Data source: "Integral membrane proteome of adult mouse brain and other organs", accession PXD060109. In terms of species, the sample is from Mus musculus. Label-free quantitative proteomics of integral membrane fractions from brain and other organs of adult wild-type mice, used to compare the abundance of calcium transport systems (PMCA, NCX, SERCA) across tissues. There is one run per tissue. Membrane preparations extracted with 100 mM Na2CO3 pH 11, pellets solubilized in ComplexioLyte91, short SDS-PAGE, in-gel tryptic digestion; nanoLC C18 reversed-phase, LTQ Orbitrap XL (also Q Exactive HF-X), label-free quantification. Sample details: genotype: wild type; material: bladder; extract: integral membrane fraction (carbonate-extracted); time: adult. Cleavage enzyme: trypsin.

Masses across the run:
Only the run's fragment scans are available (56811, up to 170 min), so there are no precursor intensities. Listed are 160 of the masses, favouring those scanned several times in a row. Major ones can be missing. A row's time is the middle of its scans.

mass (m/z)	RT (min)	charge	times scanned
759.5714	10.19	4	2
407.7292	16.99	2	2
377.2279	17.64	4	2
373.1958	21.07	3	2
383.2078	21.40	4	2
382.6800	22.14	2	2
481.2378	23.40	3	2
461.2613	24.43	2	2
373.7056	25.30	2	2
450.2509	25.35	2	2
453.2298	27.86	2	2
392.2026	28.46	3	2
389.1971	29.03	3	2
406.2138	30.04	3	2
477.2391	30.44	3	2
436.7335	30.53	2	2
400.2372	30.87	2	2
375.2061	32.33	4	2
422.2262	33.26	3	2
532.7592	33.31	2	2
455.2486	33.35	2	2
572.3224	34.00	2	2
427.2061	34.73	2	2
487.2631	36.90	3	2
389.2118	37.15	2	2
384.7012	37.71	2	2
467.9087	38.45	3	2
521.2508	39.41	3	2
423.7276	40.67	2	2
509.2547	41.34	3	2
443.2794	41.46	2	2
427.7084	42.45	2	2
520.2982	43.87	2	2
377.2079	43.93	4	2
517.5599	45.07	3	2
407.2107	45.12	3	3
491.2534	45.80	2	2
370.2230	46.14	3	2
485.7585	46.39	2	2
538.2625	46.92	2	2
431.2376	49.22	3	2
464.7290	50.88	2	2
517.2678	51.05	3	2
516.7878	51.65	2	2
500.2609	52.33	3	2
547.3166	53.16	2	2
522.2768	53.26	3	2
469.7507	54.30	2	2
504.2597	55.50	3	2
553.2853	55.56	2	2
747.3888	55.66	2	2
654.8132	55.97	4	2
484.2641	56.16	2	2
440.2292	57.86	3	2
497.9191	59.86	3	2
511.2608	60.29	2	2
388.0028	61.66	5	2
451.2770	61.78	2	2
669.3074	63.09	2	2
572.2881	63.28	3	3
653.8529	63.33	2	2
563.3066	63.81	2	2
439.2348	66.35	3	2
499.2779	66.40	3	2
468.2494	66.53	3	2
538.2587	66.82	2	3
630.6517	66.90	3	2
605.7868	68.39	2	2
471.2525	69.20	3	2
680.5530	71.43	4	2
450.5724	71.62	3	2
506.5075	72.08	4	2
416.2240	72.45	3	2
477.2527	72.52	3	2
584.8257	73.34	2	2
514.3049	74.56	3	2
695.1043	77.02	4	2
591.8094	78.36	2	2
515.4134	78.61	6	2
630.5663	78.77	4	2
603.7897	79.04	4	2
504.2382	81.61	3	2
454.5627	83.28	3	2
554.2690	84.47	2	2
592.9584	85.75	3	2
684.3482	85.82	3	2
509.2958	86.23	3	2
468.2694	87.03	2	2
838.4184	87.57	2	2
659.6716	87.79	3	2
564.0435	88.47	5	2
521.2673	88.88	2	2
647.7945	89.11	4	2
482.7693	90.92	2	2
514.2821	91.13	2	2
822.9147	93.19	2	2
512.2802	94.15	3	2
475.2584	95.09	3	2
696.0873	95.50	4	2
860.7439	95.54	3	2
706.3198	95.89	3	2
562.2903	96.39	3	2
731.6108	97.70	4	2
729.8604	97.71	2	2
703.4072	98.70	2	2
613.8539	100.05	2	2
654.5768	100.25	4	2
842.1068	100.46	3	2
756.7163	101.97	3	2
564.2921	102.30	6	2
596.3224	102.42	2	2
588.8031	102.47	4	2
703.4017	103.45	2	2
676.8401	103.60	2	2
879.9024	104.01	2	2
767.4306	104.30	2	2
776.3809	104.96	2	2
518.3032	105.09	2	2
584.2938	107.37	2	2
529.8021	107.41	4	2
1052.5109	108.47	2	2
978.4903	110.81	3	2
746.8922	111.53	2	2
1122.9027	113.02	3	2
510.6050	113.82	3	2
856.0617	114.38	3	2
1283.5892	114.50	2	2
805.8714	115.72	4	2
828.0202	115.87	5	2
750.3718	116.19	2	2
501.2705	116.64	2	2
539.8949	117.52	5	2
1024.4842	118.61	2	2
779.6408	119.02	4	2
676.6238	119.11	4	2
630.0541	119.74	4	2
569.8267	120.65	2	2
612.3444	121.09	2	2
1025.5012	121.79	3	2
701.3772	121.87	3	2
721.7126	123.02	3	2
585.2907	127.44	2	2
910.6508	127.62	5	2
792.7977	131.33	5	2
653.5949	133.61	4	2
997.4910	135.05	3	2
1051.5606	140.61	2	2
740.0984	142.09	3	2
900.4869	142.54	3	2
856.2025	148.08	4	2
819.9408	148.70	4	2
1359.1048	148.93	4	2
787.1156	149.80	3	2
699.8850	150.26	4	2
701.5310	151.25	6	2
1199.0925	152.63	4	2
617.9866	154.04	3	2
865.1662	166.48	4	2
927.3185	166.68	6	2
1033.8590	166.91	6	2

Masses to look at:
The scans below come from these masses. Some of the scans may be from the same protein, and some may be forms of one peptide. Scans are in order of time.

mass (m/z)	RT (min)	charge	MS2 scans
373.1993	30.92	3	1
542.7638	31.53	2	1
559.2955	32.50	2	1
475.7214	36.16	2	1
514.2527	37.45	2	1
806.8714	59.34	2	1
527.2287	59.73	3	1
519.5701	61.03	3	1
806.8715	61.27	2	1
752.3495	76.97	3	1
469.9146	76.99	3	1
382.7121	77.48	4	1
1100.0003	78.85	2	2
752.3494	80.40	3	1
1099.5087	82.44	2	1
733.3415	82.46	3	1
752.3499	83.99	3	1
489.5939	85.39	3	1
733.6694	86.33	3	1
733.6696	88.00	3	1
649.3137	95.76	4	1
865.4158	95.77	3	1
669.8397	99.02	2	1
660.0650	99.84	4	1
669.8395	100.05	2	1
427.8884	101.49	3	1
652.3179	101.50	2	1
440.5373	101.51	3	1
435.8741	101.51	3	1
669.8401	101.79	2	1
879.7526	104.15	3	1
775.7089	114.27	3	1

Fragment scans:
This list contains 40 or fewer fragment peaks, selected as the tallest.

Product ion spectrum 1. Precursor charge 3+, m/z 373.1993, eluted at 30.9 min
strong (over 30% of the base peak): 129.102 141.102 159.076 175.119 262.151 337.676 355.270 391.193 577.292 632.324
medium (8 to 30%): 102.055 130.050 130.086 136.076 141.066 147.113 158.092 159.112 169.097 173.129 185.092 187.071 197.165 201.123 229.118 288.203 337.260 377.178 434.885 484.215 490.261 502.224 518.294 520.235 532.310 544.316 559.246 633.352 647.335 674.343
Peak assignments: y1 = 175.119, y2 = 262.151, y3 = 391.193, y4 = 520.235, b3 = 355.270, y1-NH3 = 158.092, y4-H2O = 502.224, y5-H2O = 559.246, b3-H2O = 337.260, E immonium = 102.055
Suggested sequence: KLLE[+57.0215]GEESR
How sure: likely, 70%

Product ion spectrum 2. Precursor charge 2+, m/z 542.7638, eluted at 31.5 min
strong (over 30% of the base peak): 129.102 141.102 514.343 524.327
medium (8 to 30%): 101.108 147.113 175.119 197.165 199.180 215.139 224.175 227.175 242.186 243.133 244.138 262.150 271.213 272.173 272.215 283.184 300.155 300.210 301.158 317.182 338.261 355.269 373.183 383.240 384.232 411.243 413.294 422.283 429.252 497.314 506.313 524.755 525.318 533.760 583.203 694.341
Peak assignments: y1 = 175.119, y2 = 262.150, b2 = 242.186, b3 = 355.269, b6 = 694.341, y2-H2O = 244.138, y3-H2O = 373.183, y5-H2O = 583.203, b2-H2O = 224.175, a1 = 101.108, p-H2O 2+ = 533.760
Suggested sequence: KLLEGEESR, carrying an aluminium ion in place of three protons (+23.958 Da) at an undetermined site
How sure: probable, 90%

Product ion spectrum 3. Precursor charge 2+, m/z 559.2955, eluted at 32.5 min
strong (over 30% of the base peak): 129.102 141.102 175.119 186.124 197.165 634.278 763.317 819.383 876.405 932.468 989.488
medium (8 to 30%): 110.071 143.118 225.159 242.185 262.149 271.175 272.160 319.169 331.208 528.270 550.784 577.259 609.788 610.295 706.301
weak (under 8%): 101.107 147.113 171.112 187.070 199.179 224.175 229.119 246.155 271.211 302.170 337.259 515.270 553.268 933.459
Peak assignments: y1 = 175.119, y2 = 262.149, y4 = 577.259, y5 = 634.278, y6 = 763.317, y7 = 876.405, y8 = 989.488, b2 = 242.185, b5 2+ = 271.175, b2-H2O = 224.175, b2-NH3 = 225.159, b3-H2O = 337.259, a1 = 101.107, p-NH3 2+ = 550.784, int EG = 187.070
Suggested sequence: KLLEGE[+57.0215]ESR
How sure: unlikely, 35%
Alternative assignments: KLLEGEE[+57.0215]SR (unlikely, 35%)

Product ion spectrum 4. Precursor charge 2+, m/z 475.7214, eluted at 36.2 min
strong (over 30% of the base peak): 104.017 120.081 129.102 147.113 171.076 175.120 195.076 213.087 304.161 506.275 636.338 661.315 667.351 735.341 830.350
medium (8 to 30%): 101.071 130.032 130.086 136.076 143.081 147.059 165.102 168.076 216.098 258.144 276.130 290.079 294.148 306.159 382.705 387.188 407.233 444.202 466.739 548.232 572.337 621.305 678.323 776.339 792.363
Peak assignments: y1 = 175.120, y2 = 306.159, y4 = 506.275, y5 = 621.305, y6 = 735.341, b2 = 216.098, b7 = 776.339
Suggested sequence: [+57.0215]-GTNDSLMR
How sure: unlikely, 35%

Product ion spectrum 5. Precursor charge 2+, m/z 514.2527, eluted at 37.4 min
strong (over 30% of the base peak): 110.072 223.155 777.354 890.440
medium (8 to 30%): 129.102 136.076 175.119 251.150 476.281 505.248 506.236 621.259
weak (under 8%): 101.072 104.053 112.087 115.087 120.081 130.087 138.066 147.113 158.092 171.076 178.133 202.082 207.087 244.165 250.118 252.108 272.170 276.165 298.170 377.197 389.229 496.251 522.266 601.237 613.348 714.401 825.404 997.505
Peak assignments: y1 = 175.119, y3 = 377.197, y4 = 506.236, y5 = 621.259, y6 = 777.354, y7 = 890.440, b2 = 251.150, b4 = 522.266, y1-NH3 = 158.092, b3-H2O = 389.229, a2 = 223.155, p-H2O 2+ = 505.248, M immonium = 104.053, H immonium = 110.072, R-NH3 immonium = 112.087
Suggested sequence: HLK[+27.9949]DEMAR
How sure: probable, 90%

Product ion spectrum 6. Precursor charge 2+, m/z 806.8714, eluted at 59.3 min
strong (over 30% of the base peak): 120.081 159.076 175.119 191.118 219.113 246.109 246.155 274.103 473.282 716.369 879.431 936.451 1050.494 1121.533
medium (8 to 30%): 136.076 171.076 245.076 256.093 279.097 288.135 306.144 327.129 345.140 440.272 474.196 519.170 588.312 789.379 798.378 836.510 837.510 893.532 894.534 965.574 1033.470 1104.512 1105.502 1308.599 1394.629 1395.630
Peak assignments: y1 = 175.119, y2 = 246.155, y4 = 473.282, y5 = 588.312, y6 = 716.369, y7 = 879.431, y8 = 936.451, y9 = 1050.494, y10 = 1121.533, y12 = 1394.629, b2 = 219.113, b3 = 306.144, y9-NH3 = 1033.470, y10-NH3 = 1104.512, b3-H2O = 288.135, b4-H2O = 474.196, a2 = 191.118, int AS = 159.076, int SE[+57.0215]-CO = 246.109, int SE[+57.0215]-H2O = 256.093, int SE[+57.0215] = 274.103, int ASE[+57.0215]-H2O = 327.129, int ASE[+57.0215] = 345.140, F immonium = 120.081, Y immonium = 136.076, y12 isotope = 1395.630
Suggested sequence: FASE[+57.0215]ANGYQDNIAR
How sure: probable, 90%

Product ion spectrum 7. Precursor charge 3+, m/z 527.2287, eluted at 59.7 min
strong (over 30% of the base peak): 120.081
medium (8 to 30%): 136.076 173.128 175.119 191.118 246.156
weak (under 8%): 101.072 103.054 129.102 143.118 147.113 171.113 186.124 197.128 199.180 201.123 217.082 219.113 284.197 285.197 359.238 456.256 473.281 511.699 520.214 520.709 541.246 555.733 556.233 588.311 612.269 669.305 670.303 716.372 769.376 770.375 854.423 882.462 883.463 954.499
Peak assignments: y1 = 175.119, y2 = 246.156, y3 = 359.238, y4 = 473.281, y5 = 612.269, b2 = 219.113, y4-NH3 = 456.256, a2 = 191.118, int SE = 217.082, Q immonium = 101.072, F immonium = 120.081, Y immonium = 136.076
Suggested sequence: FASEANGYQDNIAR with an aluminium ion in place of three protons (+23.958 Da); the site is not settled
How sure: possible, 40%

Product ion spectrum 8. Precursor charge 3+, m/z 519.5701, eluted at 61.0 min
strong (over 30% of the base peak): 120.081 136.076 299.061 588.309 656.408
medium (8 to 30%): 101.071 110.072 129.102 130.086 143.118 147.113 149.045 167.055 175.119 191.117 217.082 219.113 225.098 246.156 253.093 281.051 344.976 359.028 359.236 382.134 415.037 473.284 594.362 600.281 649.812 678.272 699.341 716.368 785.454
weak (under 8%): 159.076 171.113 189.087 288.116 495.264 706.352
Compared with scan 6, this peptide measures about 56.04 Da lighter. Recurring here: that scan's b2, y1, y2, y4, y5 and y6.
Peak assignments: y1 = 175.119, y2 = 246.156, y3 = 359.236, y4 = 473.284, y5 = 588.309, y6 = 716.368, b2 = 219.113, b7 = 678.272, y6-NH3 = 699.341, a2 = 191.117, int AS = 159.076, int SE-CO = 189.087, int SE = 217.082, Q immonium = 101.071, F immonium = 120.081, Y immonium = 136.076
Suggested sequence: FASEAN[+0.9840]GYQDNIAR
How sure: probable, 90%

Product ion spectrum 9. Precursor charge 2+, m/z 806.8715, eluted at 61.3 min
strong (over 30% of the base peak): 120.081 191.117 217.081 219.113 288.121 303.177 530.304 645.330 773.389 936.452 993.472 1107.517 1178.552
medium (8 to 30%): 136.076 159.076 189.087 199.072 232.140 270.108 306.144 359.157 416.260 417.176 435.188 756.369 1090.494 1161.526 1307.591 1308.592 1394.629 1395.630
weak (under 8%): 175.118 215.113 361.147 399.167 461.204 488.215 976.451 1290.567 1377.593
Peak assignments: nothing assigned
Suggested sequence: no reliable match

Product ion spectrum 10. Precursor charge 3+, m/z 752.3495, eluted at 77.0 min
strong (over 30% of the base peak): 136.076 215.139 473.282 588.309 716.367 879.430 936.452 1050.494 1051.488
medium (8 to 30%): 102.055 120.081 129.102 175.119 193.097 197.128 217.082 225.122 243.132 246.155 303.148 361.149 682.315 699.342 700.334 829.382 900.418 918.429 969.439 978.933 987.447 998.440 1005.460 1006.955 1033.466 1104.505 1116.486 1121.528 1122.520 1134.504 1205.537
Peak assignments: y1 = 175.119, y2 = 246.155, y4 = 473.282, y5 = 588.309, y6 = 716.367, y7 = 879.430, y8 = 936.452, y9 = 1050.494, y10 = 1121.528, y17 2+ = 1006.955, b2 = 243.132, b7 = 918.429, b8 = 1005.460, b9 = 1134.504, b10 = 1205.537, y6-NH3 = 699.342, y9-NH3 = 1033.466, y10-NH3 = 1104.505, y17-NH3 2+ = 998.440, b2-H2O = 225.122, b5-H2O = 682.315, b6-H2O = 829.382, b7-H2O = 900.418, b8-H2O = 987.447, b9-H2O = 1116.486, a1 = 102.055, a2 = 215.139, int SE = 217.082, F immonium = 120.081, Y immonium = 136.076
Suggested sequence: ELED[+57.0215]RFASEANGYQDNIAR
How sure: possible, 40%
Alternative assignments: ELE[+57.0215]DRFASEANGYQDNIAR (unlikely, 35%)

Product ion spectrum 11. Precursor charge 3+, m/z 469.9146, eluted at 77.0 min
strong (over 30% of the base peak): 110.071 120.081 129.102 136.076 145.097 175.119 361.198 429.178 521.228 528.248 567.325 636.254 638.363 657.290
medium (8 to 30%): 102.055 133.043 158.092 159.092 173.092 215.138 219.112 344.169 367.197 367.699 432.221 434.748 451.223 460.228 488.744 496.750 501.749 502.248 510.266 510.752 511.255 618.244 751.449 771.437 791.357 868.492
Peak assignments: y4 = 567.325, y5 = 638.363, y6 = 751.449, b4 = 429.178, b5 = 528.248, b6 = 657.290, y1-H2O = 129.102, E immonium = 102.055, Y immonium = 136.076
Suggested sequence: M[+15.9949]ALD[-18.0106]VEIATYRK
How sure: unlikely, 30%
Alternative assignments: M[+15.9949]ALDVE[-18.0106]IATYRK (unlikely, 5%)

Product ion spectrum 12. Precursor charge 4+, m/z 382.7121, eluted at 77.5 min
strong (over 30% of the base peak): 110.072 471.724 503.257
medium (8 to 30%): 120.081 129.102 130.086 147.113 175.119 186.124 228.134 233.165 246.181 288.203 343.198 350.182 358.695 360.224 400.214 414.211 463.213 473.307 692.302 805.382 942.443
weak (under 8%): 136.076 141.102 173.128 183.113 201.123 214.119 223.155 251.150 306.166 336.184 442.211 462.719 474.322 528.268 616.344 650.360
Peak assignments: y1 = 147.113, y2 = 246.181, y3 = 360.224, y4 = 473.307, b2 = 251.150, b5 2+ = 350.182, b6 2+ = 414.211, b7 = 942.443, b7 2+ = 471.724, b8 2+ = 528.268, y1-H2O = 129.102, y1-NH3 = 130.086, y3-NH3 = 343.198, b7-H2O 2+ = 462.719, b7-NH3 2+ = 463.213, a2 = 223.155, int NV-CO = 186.124, int NV = 214.119, int LN = 228.134, H immonium = 110.072, Y immonium = 136.076
Suggested sequence: HLREYQDLLNVK
How sure: confident, 99%

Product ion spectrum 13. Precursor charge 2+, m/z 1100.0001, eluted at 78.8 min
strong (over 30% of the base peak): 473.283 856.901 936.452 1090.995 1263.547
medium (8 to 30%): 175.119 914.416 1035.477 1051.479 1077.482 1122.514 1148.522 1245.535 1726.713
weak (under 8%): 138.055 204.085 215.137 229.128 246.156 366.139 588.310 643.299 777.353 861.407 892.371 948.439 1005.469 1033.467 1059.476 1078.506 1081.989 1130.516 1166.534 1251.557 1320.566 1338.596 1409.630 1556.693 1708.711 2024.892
Against scan 8, this peptide measures about 642.30 Da heavier. Recurring here: scan 8's y1, y2, y4 and y5. Shifted by that mass: scan 8's b2 to 861.407 (b7 here), b7 to 1320.566 (b12 here).
Peak assignments: y1 = 175.119, y2 = 246.156, y4 = 473.283, y5 = 588.310, y8 = 936.452, y9 = 1051.479, y10 = 1122.514, y11 = 1251.557, y12 = 1338.596, y13 = 1409.630, y14 = 1556.693, y15 2+ = 856.901, y16 2+ = 914.416, y18 2+ = 1035.477, b5 = 643.299, b7 = 861.407, b8 = 948.439, b9 = 1077.482, b10 = 1148.522, b11 = 1263.547, b12 = 1320.566, b15 = 1726.713, b18 = 2024.892, y2-NH3 = 229.128, y9-H2O = 1033.467, b9-H2O = 1059.476, b10-H2O = 1130.516, b11-H2O = 1245.535, b15-H2O = 1708.711, a2 = 215.137, p-H2O 2+ = 1090.995
Suggested sequence: ELEDRFASEAN[+0.9840]GYQDNIAR
How sure: confident, 99%

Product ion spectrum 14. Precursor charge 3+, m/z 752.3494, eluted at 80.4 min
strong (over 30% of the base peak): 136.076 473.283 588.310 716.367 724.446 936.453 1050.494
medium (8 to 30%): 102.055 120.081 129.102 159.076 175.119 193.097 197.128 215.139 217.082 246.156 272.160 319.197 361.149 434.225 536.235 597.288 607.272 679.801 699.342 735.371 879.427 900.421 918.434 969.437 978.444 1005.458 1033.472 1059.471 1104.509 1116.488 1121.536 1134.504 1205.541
Peak assignments: y1 = 175.119, y2 = 246.156, y4 = 473.283, y5 = 588.310, y6 = 716.367, y7 = 879.427, y8 = 936.453, y9 = 1050.494, y10 = 1121.536, y17 2+ = 978.444, b7 = 918.434, b8 = 1005.458, b9 = 1134.504, b10 = 1205.541, y6-NH3 = 699.342, y9-NH3 = 1033.472, y10-NH3 = 1104.509, y17-H2O 2+ = 969.437, b7-H2O = 900.421, b9-H2O = 1116.488, b12-H2O 2+ = 679.801, a1 = 159.076, a2 = 272.160, int SE = 217.082, E immonium = 102.055, F immonium = 120.081, Y immonium = 136.076
Suggested sequence: E[+57.0215]LEDRFASEANGYQDNIAR
How sure: unlikely, 35%
Alternative assignments: [+57.0215]-ELEDRFASEANGYQDNIAR (unlikely, 25%)

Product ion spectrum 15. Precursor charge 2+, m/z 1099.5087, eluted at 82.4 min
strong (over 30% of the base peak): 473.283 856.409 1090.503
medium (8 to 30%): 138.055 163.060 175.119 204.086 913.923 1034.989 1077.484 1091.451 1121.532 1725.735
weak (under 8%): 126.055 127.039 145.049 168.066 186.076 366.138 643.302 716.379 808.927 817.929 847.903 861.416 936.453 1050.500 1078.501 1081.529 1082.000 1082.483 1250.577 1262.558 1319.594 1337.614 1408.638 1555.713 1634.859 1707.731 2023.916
Against scan 13, this peptide measures about 0.98 Da lighter. Shared peaks include scan 13's b5, b7, b9, y1, y4 and y8. Moved by the same mass: scan 13's b11 to 1262.558, b12 to 1319.594, b15 to 1725.735, b18 to 2023.916, y9 to 1050.500.
Peak assignments: y1 = 175.119, y4 = 473.283, y8 = 936.453, y9 = 1050.500, y10 = 1121.532, y11 = 1250.577, y12 = 1337.614, y13 = 1408.638, y14 = 1555.713, y15 2+ = 856.409, y16 2+ = 913.923, y18 2+ = 1034.989, b5 = 643.302, b7 = 861.416, b9 = 1077.484, b11 = 1262.558, b12 = 1319.594, b15 = 1725.735, b18 = 2023.916, y15-NH3 2+ = 847.903, b15-H2O = 1707.731, p-H2O 2+ = 1090.503
Suggested sequence: ELEDRFASEANGYQDNIAR
How sure: confident, 99%

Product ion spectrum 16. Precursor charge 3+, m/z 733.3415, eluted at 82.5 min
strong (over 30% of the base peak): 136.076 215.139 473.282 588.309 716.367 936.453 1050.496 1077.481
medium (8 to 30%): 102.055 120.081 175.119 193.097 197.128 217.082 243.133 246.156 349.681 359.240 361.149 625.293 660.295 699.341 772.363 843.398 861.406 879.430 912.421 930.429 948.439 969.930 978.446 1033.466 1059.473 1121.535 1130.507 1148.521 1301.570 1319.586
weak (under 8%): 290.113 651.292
Same neutral mass as scan 15, in a different charge state and at about the same time. Recurring here: that scan's b7, b9, b12, y1, y4, y8, y9 and y10.
Peak assignments: y1 = 175.119, y2 = 246.156, y3 = 359.240, y4 = 473.282, y5 = 588.309, y6 = 716.367, y7 = 879.430, y8 = 936.453, y9 = 1050.496, y10 = 1121.535, y17 2+ = 978.446, b2 = 243.133, b7 = 861.406, b8 = 948.439, b9 = 1077.481, b10 = 1148.521, b12 = 1319.586, b12 2+ = 660.295, y6-NH3 = 699.341, y6-H2O 2+ = 349.681, y9-NH3 = 1033.466, y17-NH3 2+ = 969.930, b5-H2O = 625.293, b6-H2O = 772.363, b7-H2O = 843.398, b8-H2O = 930.429, b9-H2O = 1059.473, b10-H2O = 1130.507, b12-H2O = 1301.570, b12-H2O 2+ = 651.292, a1 = 102.055, a2 = 215.139, int SE = 217.082, F immonium = 120.081, Y immonium = 136.076
Suggested sequence: ELEDRFASEANGYQDNIAR
How sure: confident, 99%

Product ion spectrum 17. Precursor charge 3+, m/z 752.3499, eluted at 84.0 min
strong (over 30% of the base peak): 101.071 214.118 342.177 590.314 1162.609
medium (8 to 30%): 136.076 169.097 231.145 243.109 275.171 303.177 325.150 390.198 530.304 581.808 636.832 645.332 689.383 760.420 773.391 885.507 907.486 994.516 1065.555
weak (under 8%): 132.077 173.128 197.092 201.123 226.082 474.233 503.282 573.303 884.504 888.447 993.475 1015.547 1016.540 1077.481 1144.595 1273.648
Peak assignments: nothing assigned
Suggested sequence: unknown

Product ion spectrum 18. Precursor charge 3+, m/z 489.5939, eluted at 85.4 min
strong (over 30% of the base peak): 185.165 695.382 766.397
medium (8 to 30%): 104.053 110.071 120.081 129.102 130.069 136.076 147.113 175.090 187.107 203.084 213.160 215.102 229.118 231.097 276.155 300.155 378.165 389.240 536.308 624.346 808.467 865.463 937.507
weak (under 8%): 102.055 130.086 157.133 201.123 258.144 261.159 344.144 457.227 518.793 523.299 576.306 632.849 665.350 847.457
Peak assignments: nothing assigned
Suggested sequence: unassigned

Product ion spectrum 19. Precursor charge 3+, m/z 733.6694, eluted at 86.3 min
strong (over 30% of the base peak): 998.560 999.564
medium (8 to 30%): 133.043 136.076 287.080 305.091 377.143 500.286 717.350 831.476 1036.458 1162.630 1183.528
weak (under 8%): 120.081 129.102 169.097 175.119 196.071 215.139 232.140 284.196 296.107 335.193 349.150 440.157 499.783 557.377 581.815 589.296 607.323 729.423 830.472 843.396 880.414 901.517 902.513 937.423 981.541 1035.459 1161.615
Compared with scan 15, this peptide measures about 0.98 Da heavier. Recurring here: scan 15's y1. Shifted by that mass, divided by the ion's charge: scan 15's y8 to 937.423, y18 2+ to 1035.459.
Peak assignments: y1 = 175.119, y5 = 589.296, y6 = 717.350, y7 = 880.414, y8 = 937.423, y18 2+ = 1035.459, b7-H2O = 843.396, a2 = 215.139, F immonium = 120.081, Y immonium = 136.076
Suggested sequence: ELEDRFASEANGYQDN[+0.9840]IAR
How sure: likely, 80%

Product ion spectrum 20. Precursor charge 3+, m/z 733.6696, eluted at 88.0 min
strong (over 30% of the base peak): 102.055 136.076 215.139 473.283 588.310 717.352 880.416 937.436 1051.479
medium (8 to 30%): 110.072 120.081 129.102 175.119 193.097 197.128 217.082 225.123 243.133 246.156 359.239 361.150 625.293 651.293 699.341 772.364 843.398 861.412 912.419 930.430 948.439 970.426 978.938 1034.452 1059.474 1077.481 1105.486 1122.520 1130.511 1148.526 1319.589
Same neutral mass as scan 13, in a different charge state, but 9 min later. A modification may sit on another residue here, which would move the fragments between the two sites. Recurring here: scan 13's b9, b10, y1, y2, y4, y5, y9 and y10.
Peak assignments: y1 = 175.119, y2 = 246.156, y3 = 359.239, y4 = 473.283, y5 = 588.310, y6 = 717.352, y7 = 880.416, y8 = 937.436, y9 = 1051.479, y10 = 1122.520, y17 2+ = 978.938, b2 = 243.133, b7 = 861.412, b8 = 948.439, b9 = 1077.481, b10 = 1148.526, b12 = 1319.589, y6-H2O = 699.341, y9-NH3 = 1034.452, y10-NH3 = 1105.486, y17-NH3 2+ = 970.426, b2-H2O = 225.123, b5-H2O = 625.293, b6-H2O = 772.364, b7-H2O = 843.398, b8-H2O = 930.430, b9-H2O = 1059.474, b10-H2O = 1130.511, b12-H2O 2+ = 651.293, a1 = 102.055, a2 = 215.139, int SE = 217.082, F immonium = 120.081, Y immonium = 136.076
Suggested sequence: ELEDRFASEANGYQ[+0.9840]DNIAR
How sure: confident, 99%

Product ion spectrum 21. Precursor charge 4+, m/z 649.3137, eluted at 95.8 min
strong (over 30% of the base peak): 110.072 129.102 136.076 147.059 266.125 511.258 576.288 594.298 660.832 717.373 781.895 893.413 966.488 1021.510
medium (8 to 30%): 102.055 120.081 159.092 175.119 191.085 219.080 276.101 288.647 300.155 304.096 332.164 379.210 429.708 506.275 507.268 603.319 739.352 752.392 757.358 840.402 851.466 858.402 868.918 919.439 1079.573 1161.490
Peak assignments: y1 = 175.119, y4 = 506.275, y8 = 893.413, y9 = 1021.510, y9 2+ = 511.258, y11 2+ = 603.319, y12 2+ = 660.832, y13 2+ = 717.373, y14 2+ = 781.895, y15 2+ = 868.918, y16 2+ = 919.439, y19 3+ = 739.352, b2 = 266.125, b3 = 379.210, b4 = 507.268, b5 = 594.298, b6 = 757.358, b7 = 858.402, b7 2+ = 429.708, b9 = 1161.490, b5-H2O = 576.288, b5-H2O 2+ = 288.647, b7-H2O = 840.402, int TC[+71.0371] = 276.101, int IDA = 300.155, int C[+71.0371]E = 304.096, int SLM = 332.164, E immonium = 102.055, H immonium = 110.072, Y immonium = 136.076
Suggested sequence: HQIQSYTC[+71.0371]EIDALKGTNDSLMR
How sure: probable, 90%

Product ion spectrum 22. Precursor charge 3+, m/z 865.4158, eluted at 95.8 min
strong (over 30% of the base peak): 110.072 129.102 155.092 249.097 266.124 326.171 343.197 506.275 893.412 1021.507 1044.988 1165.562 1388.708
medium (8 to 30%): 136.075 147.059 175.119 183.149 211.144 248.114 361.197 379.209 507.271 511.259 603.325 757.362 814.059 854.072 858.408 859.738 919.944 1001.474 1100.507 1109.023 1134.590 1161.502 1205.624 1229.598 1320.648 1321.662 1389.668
The same neutral mass as scan 21, in a different charge state and at about the same time. Shared peaks include that scan's b7, b9, y1, y4, y8, y9, y9 2+ and y11 2+.
Peak assignments: y1 = 175.119, y4 = 506.275, y8 = 893.412, y9 = 1021.507, y9 2+ = 511.259, y10 = 1134.590, y11 = 1205.624, y11 2+ = 603.325, y12 = 1320.648, b2 = 266.124, b3 = 379.209, b4 = 507.271, b6 = 757.362, b7 = 858.408, b9 = 1161.502, b18 2+ = 1044.988, b2-H2O = 248.114, b2-NH3 = 249.097, b3-H2O = 361.197, p-NH3 3+ = 859.738, H immonium = 110.072, Y immonium = 136.075, y12 isotope = 1321.662
Suggested sequence: HQIQSYTC[+71.0371]EIDALKGTNDSLMR
How sure: likely, 75%

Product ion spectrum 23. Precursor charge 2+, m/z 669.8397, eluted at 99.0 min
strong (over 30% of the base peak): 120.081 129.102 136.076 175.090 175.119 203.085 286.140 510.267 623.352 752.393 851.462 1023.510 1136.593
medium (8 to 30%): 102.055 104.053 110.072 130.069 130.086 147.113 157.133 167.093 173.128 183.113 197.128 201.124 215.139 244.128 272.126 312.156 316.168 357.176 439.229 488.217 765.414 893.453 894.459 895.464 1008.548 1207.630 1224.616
Peak assignments: y1 = 175.119, y3 = 439.229, y4 = 510.267, y5 = 623.352, y6 = 752.393, y7 = 851.462, y8 = 1023.510, y9 = 1136.593, y10 = 1207.630, b2 = 203.085, b3 = 316.168, b4 = 488.217, a2 = 175.090, int D[+57.0215]V-CO = 244.128, int D[+57.0215]V = 272.126, int LD[+57.0215] = 286.140, int ALD[+57.0215] = 357.176, E immonium = 102.055, M immonium = 104.053, Y immonium = 136.076
Suggested sequence: MALD[+57.0215]VEIATYR
How sure: probable, 90%

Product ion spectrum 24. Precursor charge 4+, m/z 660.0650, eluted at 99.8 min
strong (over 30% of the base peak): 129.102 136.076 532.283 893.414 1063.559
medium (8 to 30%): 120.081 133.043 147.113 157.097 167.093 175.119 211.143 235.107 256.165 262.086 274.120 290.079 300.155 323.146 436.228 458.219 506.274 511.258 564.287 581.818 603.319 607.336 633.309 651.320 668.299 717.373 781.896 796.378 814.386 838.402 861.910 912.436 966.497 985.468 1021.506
Compared with scan 21, the neutral mass is about 43.01 Da heavier. Recurring here: that scan's y1, y4, y8, y9, y9 2+, y11 2+, y13 2+ and y14 2+.
Peak assignments: y1 = 175.119, y4 = 506.274, y8 = 893.414, y9 = 1021.506, y9 2+ = 511.258, y11 2+ = 603.319, y13 2+ = 717.373, y14 2+ = 781.896, y15 2+ = 861.910, y16 2+ = 912.436, b2 = 323.146, b3 = 436.228, b4 = 564.287, b5 = 651.320, b6 = 814.386, b7 2+ = 458.219, b5-H2O = 633.309, b6-H2O = 796.378, a1 = 167.093, int TC[+57.0215] = 262.086, int C[+57.0215]E = 290.079, int IDA = 300.155, C(cam) immonium = 133.043, Y immonium = 136.076
Suggested sequence: H[+57.0215]QIQSYTC[+57.0215]EIDALKGTNDSLMR
How sure: possible, 50%
Alternative assignments: [+57.0215]-HQIQSYTC[+57.0215]EIDALKGTNDSLMR (unlikely, 20%)

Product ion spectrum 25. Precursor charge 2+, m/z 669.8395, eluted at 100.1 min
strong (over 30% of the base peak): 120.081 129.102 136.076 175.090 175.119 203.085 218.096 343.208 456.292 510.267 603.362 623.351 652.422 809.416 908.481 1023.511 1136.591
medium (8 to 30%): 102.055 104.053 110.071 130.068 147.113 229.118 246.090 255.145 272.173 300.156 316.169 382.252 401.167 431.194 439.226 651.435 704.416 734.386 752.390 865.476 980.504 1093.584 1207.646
Same precursor as scan 23. A modification may sit on another residue here, which would move the fragments between the two sites. The peaks in common include that scan's b2, b3, y1, y3, y4, y5, y8 and y9.
Peak assignments: y1 = 175.119, y3 = 439.226, y4 = 510.267, y5 = 623.351, y6 = 809.416, y7 = 908.481, y8 = 1023.511, y9 = 1136.591, b2 = 203.085, b3 = 316.169, b4 = 431.194, a2 = 175.090, int LD = 229.118, int E[+57.0215]I = 300.156, int DVE[+57.0215] = 401.167, M immonium = 104.053, Y immonium = 136.076
Suggested sequence: MALDVE[+57.0215]IATYR
How sure: likely, 75%

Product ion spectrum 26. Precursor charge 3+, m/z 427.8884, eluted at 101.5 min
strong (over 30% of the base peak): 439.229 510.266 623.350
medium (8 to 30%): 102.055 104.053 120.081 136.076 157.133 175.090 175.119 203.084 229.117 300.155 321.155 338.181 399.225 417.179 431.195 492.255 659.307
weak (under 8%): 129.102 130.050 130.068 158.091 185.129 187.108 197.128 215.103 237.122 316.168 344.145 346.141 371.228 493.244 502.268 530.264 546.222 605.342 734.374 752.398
Relative to scan 23, the neutral mass is about 57.02 Da lighter. Shared peaks include that scan's b2, b3, y1, y3, y4, y5 and y6. Shifted by that mass: scan 23's b4 to 431.195.
Peak assignments: y1 = 175.119, y2 = 338.181, y3 = 439.229, y4 = 510.266, y5 = 623.350, y6 = 752.398, b2 = 203.084, b3 = 316.168, b4 = 431.195, b5 = 530.264, b6 = 659.307, y1-NH3 = 158.091, y2-NH3 = 321.155, y4-H2O = 492.255, y4-NH3 = 493.244, y5-H2O = 605.342, y6-H2O = 734.374, a2 = 175.090, a5 = 502.268, int AL-CO = 157.133, int AL = 185.129, int DV-CO = 187.108, int DV = 215.103, int LD = 229.117, int ALD = 300.155, int DVE = 344.145, int ALDV = 399.225, E immonium = 102.055, M immonium = 104.053, Y immonium = 136.076
Suggested sequence: MALDVEIATYR
How sure: confident, 99%

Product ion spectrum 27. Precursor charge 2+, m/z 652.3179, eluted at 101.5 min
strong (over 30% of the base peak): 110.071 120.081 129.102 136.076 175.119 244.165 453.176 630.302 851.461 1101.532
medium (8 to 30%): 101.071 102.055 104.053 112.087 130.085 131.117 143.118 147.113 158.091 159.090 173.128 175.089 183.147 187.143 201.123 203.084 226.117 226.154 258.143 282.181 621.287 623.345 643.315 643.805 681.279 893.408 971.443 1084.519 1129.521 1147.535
Peak assignments: nothing assigned
Suggested sequence: unassigned

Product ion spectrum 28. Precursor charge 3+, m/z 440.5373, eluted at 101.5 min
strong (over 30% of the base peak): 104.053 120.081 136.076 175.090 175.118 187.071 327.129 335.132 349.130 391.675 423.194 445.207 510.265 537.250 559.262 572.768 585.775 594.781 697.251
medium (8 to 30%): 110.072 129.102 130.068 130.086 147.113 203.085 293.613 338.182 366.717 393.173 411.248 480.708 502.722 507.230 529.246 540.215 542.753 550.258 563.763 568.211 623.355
Relative to scan 23, the neutral mass is about 19.07 Da lighter. Recurring here: that scan's b2, y1, y4 and y5.
Peak assignments: y1 = 175.118, y2 = 338.182, y4 = 510.265, y5 = 623.355, y8 2+ = 502.722, y9 2+ = 559.262, y10 2+ = 594.781, b2 = 203.085, b5 = 568.211, b6 = 697.251, y9-H2O 2+ = 550.258, y10-H2O 2+ = 585.775, a2 = 175.090, a5 = 540.215, M immonium = 104.053, Y immonium = 136.076
Suggested sequence: MALDVEIATYR plus a calcium ion in place of two protons (+37.947 Da), site not determined
How sure: probable, 90%

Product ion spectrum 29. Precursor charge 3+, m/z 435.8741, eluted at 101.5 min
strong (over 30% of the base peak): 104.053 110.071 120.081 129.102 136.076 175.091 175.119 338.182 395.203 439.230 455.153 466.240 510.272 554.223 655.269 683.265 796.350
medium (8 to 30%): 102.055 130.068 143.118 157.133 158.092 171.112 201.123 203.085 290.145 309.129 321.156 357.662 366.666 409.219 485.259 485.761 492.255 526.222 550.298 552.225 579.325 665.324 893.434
Relative to scan 26, the neutral mass is about 23.96 Da heavier. Shared peaks include that scan's b2, y1, y2, y3 and y4. Moved by the same mass: that scan's b4 to 455.153, b5 to 554.223, b6 to 683.265.
Peak assignments: y1 = 175.119, y2 = 338.182, y3 = 439.230, y4 = 510.272, b2 = 203.085, b4 = 455.153, b5 = 554.223, b6 = 683.265, b7 = 796.350, y1-NH3 = 158.092, y2-NH3 = 321.156, y4-H2O = 492.255, a2 = 175.091, a6 = 655.269, E immonium = 102.055, M immonium = 104.053, Y immonium = 136.076
Suggested sequence: MALDVEIATYR plus an aluminium ion in place of three protons (+23.958 Da), site not determined
How sure: probable, 90%

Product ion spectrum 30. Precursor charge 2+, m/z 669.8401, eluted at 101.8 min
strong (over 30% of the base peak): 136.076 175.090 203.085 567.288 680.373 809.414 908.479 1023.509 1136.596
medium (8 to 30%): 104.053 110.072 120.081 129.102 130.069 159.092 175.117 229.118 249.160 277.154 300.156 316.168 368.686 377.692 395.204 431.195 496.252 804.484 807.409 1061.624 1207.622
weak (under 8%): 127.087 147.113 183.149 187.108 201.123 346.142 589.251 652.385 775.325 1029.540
Peak assignments: nothing assigned
Suggested sequence: no peptide assigned

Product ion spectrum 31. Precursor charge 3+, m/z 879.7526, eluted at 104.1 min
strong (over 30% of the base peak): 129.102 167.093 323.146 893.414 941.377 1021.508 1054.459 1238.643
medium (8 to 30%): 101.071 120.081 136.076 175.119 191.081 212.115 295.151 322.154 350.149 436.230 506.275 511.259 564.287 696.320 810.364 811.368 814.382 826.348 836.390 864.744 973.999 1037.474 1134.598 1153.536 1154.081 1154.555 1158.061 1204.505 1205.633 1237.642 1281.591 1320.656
Peak assignments: y1 = 175.119, y4 = 506.275, y7 = 836.390, y8 = 893.414, y9 = 1021.508, y9 2+ = 511.259, y10 = 1134.598, y11 = 1205.633, y12 = 1320.656, y18 2+ = 1037.474, y20 2+ = 1158.061, b2 = 323.146, b3 = 436.230, b4 = 564.287, b6 = 814.382, b9 = 1204.505, a1 = 167.093, a2 = 295.151, Q immonium = 101.071, Y immonium = 136.076
Suggested sequence: H[+57.0215]QIQSYTC[+57.0215]EIDALKGTNDSLMR
How sure: possible, 45%
Alternative assignments: [+57.0215]-HQIQSYTC[+57.0215]EIDALKGTNDSLMR (unlikely, 25%)

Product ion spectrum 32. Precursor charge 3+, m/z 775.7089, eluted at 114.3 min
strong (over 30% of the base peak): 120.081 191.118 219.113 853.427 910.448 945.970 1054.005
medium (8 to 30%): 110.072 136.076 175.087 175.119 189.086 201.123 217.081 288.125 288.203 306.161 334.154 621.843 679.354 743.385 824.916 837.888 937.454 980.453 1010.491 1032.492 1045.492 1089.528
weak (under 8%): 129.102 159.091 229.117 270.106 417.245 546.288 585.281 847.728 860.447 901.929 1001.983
Peak assignments: y1 = 175.119, y2 = 288.203, y3 = 417.245, y4 = 546.288, y10 2+ = 621.843, y11 2+ = 679.354, y12 2+ = 743.385, y13 2+ = 824.916, y14 2+ = 853.427, y15 2+ = 910.448, y16 2+ = 945.970, y17 2+ = 1010.491, y18 2+ = 1054.005, y19 2+ = 1089.528, b2 = 219.113, y15-NH3 2+ = 901.929, y16-NH3 2+ = 937.454, y17-NH3 2+ = 1001.983, y18-NH3 2+ = 1045.492, a2 = 191.118, int SE-CO = 189.086, int SE = 217.081, F immonium = 120.081, Y immonium = 136.076
Suggested sequence: FASEANGYQDNIARLEEEIR
How sure: confident, 99%

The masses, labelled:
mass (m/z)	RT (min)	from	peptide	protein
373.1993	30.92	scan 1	KLLE[+57.0215]GEESR (uncertain)	Des (or a close relative), if the peptide is right
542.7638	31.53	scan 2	KLLEGEESR and an aluminium ion in place of three protons (+23.958 Da), position not fixed by the fragments	Des (or a close relative)
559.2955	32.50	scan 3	KLLEGE[+57.0215]ESR (only a guess)	Des (or a close relative), if the peptide is right
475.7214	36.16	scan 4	[+57.0215]-GTNDSLMR (only a guess)	Des, if the peptide is right
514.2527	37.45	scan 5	HLK[+27.9949]DEMAR	Des
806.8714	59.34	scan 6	FASE[+57.0215]ANGYQDNIAR	Des
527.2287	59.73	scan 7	FASEANGYQDNIAR, carrying an aluminium ion in place of three protons (+23.958 Da) at an undetermined site (only a guess)	Des, if the peptide is right
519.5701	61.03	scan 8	FASEAN[+0.9840]GYQDNIAR	Des
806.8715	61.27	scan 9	not assigned	-
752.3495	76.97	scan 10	ELED[+57.0215]RFASEANGYQDNIAR (only a guess)	Des, if the peptide is right
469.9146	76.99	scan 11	M[+15.9949]ALD[-18.0106]VEIATYRK (only a guess)	Des, if the peptide is right
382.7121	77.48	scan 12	HLREYQDLLNVK	Des (or a close relative)
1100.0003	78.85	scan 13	ELEDRFASEAN[+0.9840]GYQDNIAR	Des
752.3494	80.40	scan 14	E[+57.0215]LEDRFASEANGYQDNIAR (only a guess)	Des, if the peptide is right
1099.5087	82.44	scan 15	ELEDRFASEANGYQDNIAR	Des
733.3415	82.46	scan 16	ELEDRFASEANGYQDNIAR	Des
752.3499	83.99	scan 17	not assigned	-
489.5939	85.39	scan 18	not assigned	-
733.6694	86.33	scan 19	ELEDRFASEANGYQDN[+0.9840]IAR (uncertain)	Des, if the peptide is right
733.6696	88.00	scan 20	ELEDRFASEANGYQ[+0.9840]DNIAR	Des
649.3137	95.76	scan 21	HQIQSYTC[+71.0371]EIDALKGTNDSLMR	Des
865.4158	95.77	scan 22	HQIQSYTC[+71.0371]EIDALKGTNDSLMR (uncertain)	Des, if the peptide is right
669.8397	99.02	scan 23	MALD[+57.0215]VEIATYR	Des
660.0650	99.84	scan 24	H[+57.0215]QIQSYTC[+57.0215]EIDALKGTNDSLMR (uncertain)	Des, if the peptide is right
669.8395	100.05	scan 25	MALDVE[+57.0215]IATYR (uncertain)	Des, if the peptide is right
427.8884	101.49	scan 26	MALDVEIATYR	Des
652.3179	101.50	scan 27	not assigned	-
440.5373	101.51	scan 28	MALDVEIATYR with a calcium ion in place of two protons (+37.947 Da); the site is not settled	Des
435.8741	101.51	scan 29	MALDVEIATYR and an aluminium ion in place of three protons (+23.958 Da), position not fixed by the fragments	Des
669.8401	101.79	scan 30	not assigned	-
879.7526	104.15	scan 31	H[+57.0215]QIQSYTC[+57.0215]EIDALKGTNDSLMR (only a guess)	Des, if the peptide is right
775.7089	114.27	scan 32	FASEANGYQDNIARLEEEIR	Des

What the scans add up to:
- Scans 2, 5, 6, 8, 12, 13, 15, 16, 20, 21, 23, 26, 28, 29 and 32: 8 peptides of Desmin (Des, P31001). These scans cover residues 325-346 and 350-414 of its 469 residues. 2 of the peptides could also come from a close relative. Scans 1, 3, 4, 7, 10, 11, 14, 19, 22, 24, 25 and 31 may belong here too.